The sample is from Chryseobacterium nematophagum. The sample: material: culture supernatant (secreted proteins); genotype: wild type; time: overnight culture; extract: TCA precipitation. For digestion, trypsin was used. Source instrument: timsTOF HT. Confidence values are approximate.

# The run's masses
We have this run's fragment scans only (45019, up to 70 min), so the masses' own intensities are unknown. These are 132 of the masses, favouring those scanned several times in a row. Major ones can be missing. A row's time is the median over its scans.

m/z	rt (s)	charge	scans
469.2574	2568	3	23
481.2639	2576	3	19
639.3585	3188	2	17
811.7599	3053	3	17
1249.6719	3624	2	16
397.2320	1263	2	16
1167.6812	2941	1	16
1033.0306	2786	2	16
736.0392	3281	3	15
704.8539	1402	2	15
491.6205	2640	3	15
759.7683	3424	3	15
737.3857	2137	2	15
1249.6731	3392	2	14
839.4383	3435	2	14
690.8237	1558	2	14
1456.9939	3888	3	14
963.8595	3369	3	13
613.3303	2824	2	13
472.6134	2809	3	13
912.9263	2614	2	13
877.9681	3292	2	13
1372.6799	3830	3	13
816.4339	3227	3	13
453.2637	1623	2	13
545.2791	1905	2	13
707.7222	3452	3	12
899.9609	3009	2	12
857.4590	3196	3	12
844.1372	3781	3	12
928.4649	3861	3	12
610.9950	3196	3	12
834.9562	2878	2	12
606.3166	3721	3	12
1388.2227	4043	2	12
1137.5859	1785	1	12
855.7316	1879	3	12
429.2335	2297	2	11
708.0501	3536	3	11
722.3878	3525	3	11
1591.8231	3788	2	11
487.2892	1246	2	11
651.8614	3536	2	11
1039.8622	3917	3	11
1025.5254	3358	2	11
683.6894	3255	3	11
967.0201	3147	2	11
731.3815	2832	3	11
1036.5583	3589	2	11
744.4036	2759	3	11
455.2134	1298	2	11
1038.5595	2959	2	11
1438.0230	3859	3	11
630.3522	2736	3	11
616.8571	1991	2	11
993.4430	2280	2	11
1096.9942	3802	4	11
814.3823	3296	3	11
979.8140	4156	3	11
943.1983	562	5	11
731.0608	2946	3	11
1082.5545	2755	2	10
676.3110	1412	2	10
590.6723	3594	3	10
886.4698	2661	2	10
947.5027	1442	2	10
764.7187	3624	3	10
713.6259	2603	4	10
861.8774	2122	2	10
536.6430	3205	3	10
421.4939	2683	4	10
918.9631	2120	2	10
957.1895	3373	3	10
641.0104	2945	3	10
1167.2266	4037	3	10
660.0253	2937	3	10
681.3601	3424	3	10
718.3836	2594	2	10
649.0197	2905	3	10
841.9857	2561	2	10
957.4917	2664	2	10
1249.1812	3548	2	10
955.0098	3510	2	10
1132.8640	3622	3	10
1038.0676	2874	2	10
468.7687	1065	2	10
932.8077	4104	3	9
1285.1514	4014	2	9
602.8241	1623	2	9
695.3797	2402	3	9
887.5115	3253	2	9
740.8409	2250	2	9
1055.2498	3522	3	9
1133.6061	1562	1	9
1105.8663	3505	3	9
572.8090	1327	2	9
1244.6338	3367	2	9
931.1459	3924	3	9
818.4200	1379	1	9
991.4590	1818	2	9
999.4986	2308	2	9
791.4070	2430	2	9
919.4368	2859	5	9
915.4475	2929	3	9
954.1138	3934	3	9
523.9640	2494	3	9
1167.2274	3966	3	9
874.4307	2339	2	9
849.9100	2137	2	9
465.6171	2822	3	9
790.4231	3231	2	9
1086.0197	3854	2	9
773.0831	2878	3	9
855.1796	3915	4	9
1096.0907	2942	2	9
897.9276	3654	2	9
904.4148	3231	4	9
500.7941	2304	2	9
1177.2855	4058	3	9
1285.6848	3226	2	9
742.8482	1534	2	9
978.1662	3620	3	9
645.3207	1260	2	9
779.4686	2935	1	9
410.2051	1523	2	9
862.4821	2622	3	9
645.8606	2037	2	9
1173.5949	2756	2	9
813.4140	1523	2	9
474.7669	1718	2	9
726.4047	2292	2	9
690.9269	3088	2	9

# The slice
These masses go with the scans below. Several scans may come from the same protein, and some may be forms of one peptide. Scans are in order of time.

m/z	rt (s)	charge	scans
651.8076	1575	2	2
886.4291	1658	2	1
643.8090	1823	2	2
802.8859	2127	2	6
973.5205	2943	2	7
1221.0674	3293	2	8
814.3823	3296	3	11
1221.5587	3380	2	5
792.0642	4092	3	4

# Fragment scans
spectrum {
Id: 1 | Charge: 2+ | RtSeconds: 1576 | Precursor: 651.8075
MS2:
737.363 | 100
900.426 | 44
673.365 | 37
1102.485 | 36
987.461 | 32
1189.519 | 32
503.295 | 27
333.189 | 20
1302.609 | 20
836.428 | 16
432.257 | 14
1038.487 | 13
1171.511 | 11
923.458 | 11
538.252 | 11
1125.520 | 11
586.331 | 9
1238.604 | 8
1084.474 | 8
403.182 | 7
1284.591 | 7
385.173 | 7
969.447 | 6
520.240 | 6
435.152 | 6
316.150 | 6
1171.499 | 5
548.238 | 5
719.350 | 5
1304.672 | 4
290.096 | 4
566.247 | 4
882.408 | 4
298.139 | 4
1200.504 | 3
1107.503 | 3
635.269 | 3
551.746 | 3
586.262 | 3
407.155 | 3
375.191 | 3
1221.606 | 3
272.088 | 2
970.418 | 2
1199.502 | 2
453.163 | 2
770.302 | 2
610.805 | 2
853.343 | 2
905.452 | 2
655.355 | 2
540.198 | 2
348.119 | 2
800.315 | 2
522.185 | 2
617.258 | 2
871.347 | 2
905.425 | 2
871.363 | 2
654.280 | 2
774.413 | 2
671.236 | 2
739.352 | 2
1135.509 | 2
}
Assignment: LSDSYSM(+15.99)AVTGR (99%)
Source protein: Type IX secretion system protein PorV domain-containing protein (D1631_08170, A0A3M7LDE2)
Ion assignments: 272.088 (int(SDS-H2O)), 290.096 (int(SDS)), 298.139 (b3-H2O), 316.150 (b3), 333.189 (y3), 375.191 (a4), 385.173 (b4-H2O), 403.182 (b4), 432.257 (y4), 453.163 (int(SDSY)), 503.295 (y5), 538.252 (a5), 548.238 (b5-H2O), 551.746 (y10++), 566.247 (b5), 586.262 (y11-H2O++), 586.331 (y6-CH4SO), 635.269 (b6-H2O), 673.365 (y7-CH4SO), 719.350 (y7-H2O), 737.363 (y7), 800.315 (b7), 836.428 (y8-CH4SO), 853.343 (b8-H2O), 871.347 (b8), 882.408 (y8-H2O), 900.426 (y8), 923.458 (y9-CH4SO), 969.447 (y9-H2O), 970.418 (b9), 987.461 (y9), 1038.487 (y10-CH4SO), 1084.474 (y10-H2O), 1102.485 (y10), 1125.520 (y11-CH4SO), 1171.499 (y11-H2O), 1189.519 (y11), 1302.609 (parent)

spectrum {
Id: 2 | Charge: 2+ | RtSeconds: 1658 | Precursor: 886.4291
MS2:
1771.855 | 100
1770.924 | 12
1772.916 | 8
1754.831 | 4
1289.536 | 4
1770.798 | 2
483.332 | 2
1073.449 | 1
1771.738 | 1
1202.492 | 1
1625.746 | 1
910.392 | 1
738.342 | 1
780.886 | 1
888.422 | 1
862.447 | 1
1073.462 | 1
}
Assignment: KQIISEYGDEYSSPR (90%)
Source protein: DNA topoisomerase 1 (topA, A0A3M7TDF8)
Ion assignments: 483.332 (b4), 738.342 (y6), 910.392 (y8), 1073.449 (y9), 1202.492 (y10), 1289.536 (y11), 1625.746 (y14-H2O), 1771.855 (parent)

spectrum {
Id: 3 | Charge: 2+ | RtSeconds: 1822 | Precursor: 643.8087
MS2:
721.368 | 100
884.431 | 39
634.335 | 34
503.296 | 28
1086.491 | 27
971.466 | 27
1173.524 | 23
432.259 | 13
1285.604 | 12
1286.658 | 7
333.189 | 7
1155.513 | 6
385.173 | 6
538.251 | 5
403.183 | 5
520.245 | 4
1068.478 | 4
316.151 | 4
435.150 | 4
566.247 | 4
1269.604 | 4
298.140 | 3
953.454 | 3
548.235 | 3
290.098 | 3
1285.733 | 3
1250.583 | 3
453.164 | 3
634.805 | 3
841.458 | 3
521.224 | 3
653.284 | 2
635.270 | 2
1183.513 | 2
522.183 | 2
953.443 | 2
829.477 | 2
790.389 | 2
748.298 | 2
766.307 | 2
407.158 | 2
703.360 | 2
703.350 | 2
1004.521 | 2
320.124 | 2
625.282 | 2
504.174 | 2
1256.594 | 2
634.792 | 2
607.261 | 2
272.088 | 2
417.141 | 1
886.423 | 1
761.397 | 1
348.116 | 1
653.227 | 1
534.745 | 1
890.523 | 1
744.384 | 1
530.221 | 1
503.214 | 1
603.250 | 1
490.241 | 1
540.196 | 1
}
Compared with scan 1, this peptide measures about 16.00 Da lighter. Recurring here: scan 1's b3, b4, b5, y3, y4 and y5. Moved by the same mass: that scan's y7 to 721.368, y8 to 884.431, y9 to 971.466, y10 to 1086.491, y11 to 1173.524.
Assignment: LSDSYSMAVTGR (99%)
Source protein: Type IX secretion system protein PorV domain-containing protein (D1631_08170, A0A3M7LDE2)
Ion assignments: 272.088 (int(SDS-H2O)), 290.098 (int(SDS)), 298.140 (b3-H2O), 316.151 (b3), 333.189 (y3), 385.173 (b4-H2O), 403.183 (b4), 432.259 (y4), 453.164 (int(SDSY)), 503.296 (y5), 534.745 (y10-H2O++), 538.251 (a5), 548.235 (b5-H2O), 566.247 (b5), 625.282 (a6), 634.335 (y6), 634.805 (parent-H2O++), 635.270 (b6-H2O), 653.284 (b6), 703.360 (y7-H2O), 721.368 (y7), 766.307 (b7-H2O), 884.431 (y8), 953.454 (y9-H2O), 971.466 (y9), 1068.478 (y10-H2O), 1086.491 (y10), 1155.513 (y11-H2O), 1173.524 (y11)

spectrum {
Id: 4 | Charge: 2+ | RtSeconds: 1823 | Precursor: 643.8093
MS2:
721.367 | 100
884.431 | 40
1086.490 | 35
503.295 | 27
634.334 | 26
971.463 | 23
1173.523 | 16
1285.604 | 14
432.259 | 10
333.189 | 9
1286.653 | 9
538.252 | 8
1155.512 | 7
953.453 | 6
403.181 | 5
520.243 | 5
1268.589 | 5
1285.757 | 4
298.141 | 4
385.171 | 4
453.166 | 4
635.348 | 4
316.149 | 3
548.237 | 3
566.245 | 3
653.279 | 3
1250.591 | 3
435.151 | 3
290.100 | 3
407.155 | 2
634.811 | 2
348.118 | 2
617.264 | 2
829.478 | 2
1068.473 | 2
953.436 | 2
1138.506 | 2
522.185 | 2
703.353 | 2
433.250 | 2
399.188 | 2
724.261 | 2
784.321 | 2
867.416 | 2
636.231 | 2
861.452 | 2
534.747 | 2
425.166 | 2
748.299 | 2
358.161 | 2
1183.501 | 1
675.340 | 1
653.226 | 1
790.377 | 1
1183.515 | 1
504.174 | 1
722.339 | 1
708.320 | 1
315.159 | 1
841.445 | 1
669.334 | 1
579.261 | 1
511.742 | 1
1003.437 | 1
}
The same precursor as scan 3 and at about the same time. Recurring here: scan 3's y4, y5, y6, y7, y8, y9, y10 and y11.
Assignment: LSDSYSMAVTGR (99%)
Source protein: Type IX secretion system protein PorV domain-containing protein (D1631_08170, A0A3M7LDE2)
Ion assignments: 290.100 (int(SDS)), 298.141 (b3-H2O), 316.149 (b3), 333.189 (y3), 385.171 (b4-H2O), 403.181 (b4), 432.259 (y4), 453.166 (int(SDSY)), 503.295 (y5), 534.747 (y10-H2O++), 538.252 (a5), 548.237 (b5-H2O), 566.245 (b5), 634.334 (y6), 653.279 (b6), 703.353 (y7-H2O), 721.367 (y7), 784.321 (b7), 884.431 (y8), 953.453 (y9-H2O), 971.463 (y9), 1068.473 (y10-H2O), 1086.490 (y10), 1155.512 (y11-H2O), 1173.523 (y11)

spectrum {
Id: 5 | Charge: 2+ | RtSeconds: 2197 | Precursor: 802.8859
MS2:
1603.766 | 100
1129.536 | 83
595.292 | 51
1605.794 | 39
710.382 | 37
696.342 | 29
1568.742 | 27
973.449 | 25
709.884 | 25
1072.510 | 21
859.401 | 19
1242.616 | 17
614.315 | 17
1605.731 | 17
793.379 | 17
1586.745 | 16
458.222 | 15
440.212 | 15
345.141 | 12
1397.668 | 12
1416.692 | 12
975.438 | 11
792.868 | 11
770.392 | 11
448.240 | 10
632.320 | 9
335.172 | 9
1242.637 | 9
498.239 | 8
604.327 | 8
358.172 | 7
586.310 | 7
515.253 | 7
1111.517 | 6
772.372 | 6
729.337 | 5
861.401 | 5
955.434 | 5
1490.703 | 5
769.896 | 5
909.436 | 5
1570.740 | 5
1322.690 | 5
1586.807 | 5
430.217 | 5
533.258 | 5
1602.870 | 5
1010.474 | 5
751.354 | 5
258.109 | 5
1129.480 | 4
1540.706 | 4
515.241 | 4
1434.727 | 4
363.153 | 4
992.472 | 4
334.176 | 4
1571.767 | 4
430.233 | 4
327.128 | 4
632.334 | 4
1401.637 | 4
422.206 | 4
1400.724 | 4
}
Assignment: TSSSLGVNYTPYMGK (99%)
Source protein: Type IX secretion system protein PorV domain-containing protein (D1631_08170, A0A3M7LDE2)
Ion assignments: 258.109 (b3-H2O), 335.172 (y3), 345.141 (b4-H2O), 363.153 (b4), 458.222 (b5-H2O), 498.239 (y4), 515.241 (b6-H2O), 533.258 (b6), 595.292 (y5), 604.327 (a7), 614.315 (b7-H2O), 632.320 (b7), 696.342 (y6), 729.337 (b8-NH3), 859.401 (y7), 909.436 (b9), 955.434 (y8-H2O), 973.449 (y8), 992.472 (b10-H2O), 1010.474 (b10), 1072.510 (y9), 1111.517 (y10-H2O), 1129.536 (y10), 1242.616 (y11), 1401.637 (b13), 1416.692 (y13)

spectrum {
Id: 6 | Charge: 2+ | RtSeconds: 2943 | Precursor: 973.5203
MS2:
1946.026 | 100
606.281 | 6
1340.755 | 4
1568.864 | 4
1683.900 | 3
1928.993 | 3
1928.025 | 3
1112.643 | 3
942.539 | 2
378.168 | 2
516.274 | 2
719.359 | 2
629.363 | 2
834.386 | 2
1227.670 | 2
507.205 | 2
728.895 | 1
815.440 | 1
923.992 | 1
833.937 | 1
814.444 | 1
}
Assignment: QISLDEVKKWITDQDK (60%)
Source protein: DNA topoisomerase 1 (topA, A0A3M7TDF8), if the peptide is right
Ion assignments: 606.281 (y5), 719.359 (y6), 833.937 (b14-H2O++), 1227.670 (b10), 1340.755 (b11), 1946.026 (parent)

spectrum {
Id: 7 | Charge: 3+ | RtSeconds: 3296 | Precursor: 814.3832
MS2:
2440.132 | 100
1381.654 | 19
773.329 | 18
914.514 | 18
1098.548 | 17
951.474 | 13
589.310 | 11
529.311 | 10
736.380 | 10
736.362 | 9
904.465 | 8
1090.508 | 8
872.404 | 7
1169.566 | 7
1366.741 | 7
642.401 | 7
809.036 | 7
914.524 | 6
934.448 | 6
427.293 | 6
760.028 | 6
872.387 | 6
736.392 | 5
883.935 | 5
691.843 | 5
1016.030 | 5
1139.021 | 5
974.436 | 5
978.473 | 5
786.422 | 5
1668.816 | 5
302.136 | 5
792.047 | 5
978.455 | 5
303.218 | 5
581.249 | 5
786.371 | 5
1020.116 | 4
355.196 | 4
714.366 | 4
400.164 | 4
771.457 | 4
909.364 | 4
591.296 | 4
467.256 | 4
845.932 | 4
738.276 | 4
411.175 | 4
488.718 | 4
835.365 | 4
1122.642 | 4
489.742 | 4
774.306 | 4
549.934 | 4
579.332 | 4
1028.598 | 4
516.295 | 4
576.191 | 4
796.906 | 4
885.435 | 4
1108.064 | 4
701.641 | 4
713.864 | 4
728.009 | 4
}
Assignment: AGGMGDQGVVTSPDAFSQFWNAAK (90%)
Source protein: Type IX secretion system protein PorV domain-containing protein (D1631_08170, A0A3M7LDE2)
Ion assignments: 589.310 (y5), 736.380 (y6), 773.329 (b9), 872.387 (b10), 934.448 (y8-NH3), 951.474 (y8), 1098.548 (y9), 1169.566 (y10), 1381.654 (y12), 1668.816 (y15)

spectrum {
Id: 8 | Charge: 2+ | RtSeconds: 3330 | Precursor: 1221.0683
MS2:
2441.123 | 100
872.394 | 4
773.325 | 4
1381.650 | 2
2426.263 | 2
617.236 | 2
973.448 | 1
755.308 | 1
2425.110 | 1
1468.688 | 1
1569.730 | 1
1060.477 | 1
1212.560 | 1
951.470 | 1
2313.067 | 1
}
Same neutral mass as scan 7, at another charge. The peaks in common include scan 7's b9, b10, y8 and y12.
Assignment: AGGMGDQGVVTSPDAFSQFWNAAK (90%)
Source protein: Type IX secretion system protein PorV domain-containing protein (D1631_08170, A0A3M7LDE2)
Ion assignments: 617.236 (b7), 773.325 (b9), 872.394 (b10), 951.470 (y8), 973.448 (b11), 1060.477 (b12), 1212.560 (parent-NH3++), 1381.650 (y12), 1468.688 (y13), 1569.730 (y14), 2313.067 (y22), 2441.123 (parent)

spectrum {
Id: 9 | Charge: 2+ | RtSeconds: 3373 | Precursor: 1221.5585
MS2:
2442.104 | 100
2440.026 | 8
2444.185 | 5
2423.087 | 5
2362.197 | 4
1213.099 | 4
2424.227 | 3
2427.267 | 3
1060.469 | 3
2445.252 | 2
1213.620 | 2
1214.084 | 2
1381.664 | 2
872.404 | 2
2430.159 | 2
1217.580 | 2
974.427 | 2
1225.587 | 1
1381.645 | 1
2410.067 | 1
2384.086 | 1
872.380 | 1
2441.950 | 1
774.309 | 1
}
Assignment: AGGMGDQ(+0.98)GVVTSPDAFSQFWNAAK (40%); alternatively AGGMGDQGVVTSPDAFSQFWNAAK at M+1 (10%)
Source protein: Type IX secretion system protein PorV domain-containing protein (D1631_08170, A0A3M7LDE2), if the peptide is right
Ion assignments under the best match: 774.309 (b9), 974.427 (b11), 1381.645 (y12), 2442.104 (parent)

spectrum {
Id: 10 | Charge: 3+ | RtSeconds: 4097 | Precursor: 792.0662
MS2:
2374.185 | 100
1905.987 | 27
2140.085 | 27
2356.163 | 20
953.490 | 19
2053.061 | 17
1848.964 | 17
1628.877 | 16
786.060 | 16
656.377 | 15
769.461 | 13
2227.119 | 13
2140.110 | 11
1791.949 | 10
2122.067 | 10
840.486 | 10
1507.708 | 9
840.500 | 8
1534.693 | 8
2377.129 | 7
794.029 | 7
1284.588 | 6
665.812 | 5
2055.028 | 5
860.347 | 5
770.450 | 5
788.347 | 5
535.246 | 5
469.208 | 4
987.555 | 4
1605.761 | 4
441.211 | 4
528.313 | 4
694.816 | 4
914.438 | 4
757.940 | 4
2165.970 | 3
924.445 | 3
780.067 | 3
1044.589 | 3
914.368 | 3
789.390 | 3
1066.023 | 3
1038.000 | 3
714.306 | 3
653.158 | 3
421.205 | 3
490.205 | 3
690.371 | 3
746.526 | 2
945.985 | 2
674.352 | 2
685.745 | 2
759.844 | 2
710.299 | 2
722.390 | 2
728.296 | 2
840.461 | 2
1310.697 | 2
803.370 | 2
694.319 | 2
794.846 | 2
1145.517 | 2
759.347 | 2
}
Assignment: FSSFGGYDGKVNAGFAIQNLGPK (99%)
Source protein: Type IX secretion system protein PorV domain-containing protein (D1631_08170, A0A3M7LDE2)
Ion assignments: 441.211 (a4), 469.208 (b4), 528.313 (y5), 656.377 (y6), 665.812 (b13++), 694.319 (b14++), 694.816 (b14++ 13C), 728.296 (b7-H2O), 759.347 (b15-NH3++), 759.844 (b15-NH3++ 13C), 769.461 (y7), 786.060 (parent-H2O+++), 794.846 (b16-NH3++), 803.370 (b16++), 840.500 (y8), 953.490 (y19++), 987.555 (y9), 1044.589 (y10), 1066.023 (b21++), 1145.517 (b11), 1534.693 (b15), 1605.761 (b16), 1628.877 (y16), 1791.949 (y17), 1848.964 (y18), 1905.987 (y19), 2053.061 (y20), 2122.067 (y21-H2O), 2140.085 (y21), 2227.119 (y22), 2374.185 (parent)

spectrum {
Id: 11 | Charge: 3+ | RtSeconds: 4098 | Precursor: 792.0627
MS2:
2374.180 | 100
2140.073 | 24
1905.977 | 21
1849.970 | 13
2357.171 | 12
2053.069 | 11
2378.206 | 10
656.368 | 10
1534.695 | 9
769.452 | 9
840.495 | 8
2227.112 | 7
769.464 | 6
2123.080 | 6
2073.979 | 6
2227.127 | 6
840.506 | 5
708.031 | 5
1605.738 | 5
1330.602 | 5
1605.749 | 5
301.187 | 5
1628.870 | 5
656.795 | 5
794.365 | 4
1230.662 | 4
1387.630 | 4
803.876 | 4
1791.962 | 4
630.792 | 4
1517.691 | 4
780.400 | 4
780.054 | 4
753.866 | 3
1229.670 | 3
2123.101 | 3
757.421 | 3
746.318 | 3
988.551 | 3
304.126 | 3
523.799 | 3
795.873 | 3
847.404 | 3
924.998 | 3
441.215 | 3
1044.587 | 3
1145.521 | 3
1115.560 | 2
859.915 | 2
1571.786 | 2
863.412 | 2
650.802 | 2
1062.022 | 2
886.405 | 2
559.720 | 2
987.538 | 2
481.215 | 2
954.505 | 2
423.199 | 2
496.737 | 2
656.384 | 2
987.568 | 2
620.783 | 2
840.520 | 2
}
Same precursor as scan 10 and at about the same time. Shared peaks include that scan's y9, y10, y16, y17, y19, y20, y21 and y22.
Assignment: FSSFGGYDGKVNAGFAIQNLGPK (99%)
Source protein: Type IX secretion system protein PorV domain-containing protein (D1631_08170, A0A3M7LDE2)
Ion assignments: 301.187 (y3), 304.126 (b3-H2O), 656.368 (y6), 656.795 (b13-H2O++), 746.318 (b7), 757.421 (y15++), 769.452 (y7), 794.365 (b16-H2O++), 840.495 (y8), 859.915 (b17++), 924.998 (y18++), 987.568 (y9), 1044.587 (y10), 1062.022 (y21-NH3++), 1145.521 (b11), 1229.670 (y12), 1230.662 (y12 13C), 1330.602 (b13), 1387.630 (b14), 1517.691 (b15-NH3), 1534.695 (b15), 1605.738 (b16), 1628.870 (y16), 1791.962 (y17), 1905.977 (y19), 2053.069 (y20), 2073.979 (b20), 2123.080 (y21-NH3), 2140.073 (y21), 2227.112 (y22), 2374.180 (parent)

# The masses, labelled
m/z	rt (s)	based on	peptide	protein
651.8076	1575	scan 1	LSDSYSM(+15.99)AVTGR	Type IX secretion system protein PorV domain-containing protein (A0A3M7LDE2)
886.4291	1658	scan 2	KQIISEYGDEYSSPR	topA
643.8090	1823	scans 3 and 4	LSDSYSMAVTGR	Type IX secretion system protein PorV domain-containing protein (A0A3M7LDE2)
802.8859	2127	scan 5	TSSSLGVNYTPYMGK	Type IX secretion system protein PorV domain-containing protein (A0A3M7LDE2)
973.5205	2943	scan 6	QISLDEVKKWITDQDK (uncertain)	topA, if the peptide is right
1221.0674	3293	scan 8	AGGMGDQGVVTSPDAFSQFWNAAK	Type IX secretion system protein PorV domain-containing protein (A0A3M7LDE2)
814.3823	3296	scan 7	AGGMGDQGVVTSPDAFSQFWNAAK	Type IX secretion system protein PorV domain-containing protein (A0A3M7LDE2)
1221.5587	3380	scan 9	AGGMGDQ(+0.98)GVVTSPDAFSQFWNAAK (only a guess)	Type IX secretion system protein PorV domain-containing protein (A0A3M7LDE2), if the peptide is right
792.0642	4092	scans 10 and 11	FSSFGGYDGKVNAGFAIQNLGPK	Type IX secretion system protein PorV domain-containing protein (A0A3M7LDE2)

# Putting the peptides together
- Scans 1, 3, 4, 5, 7, 8, 10 and 11: 4 peptides of Type IX secretion system protein PorV domain-containing protein (D1631_08170, A0A3M7LDE2). These scans cover residues 45-68, 74-88, 155-166 and 201-223 of its 387 residues. Scan 9 may belong here too.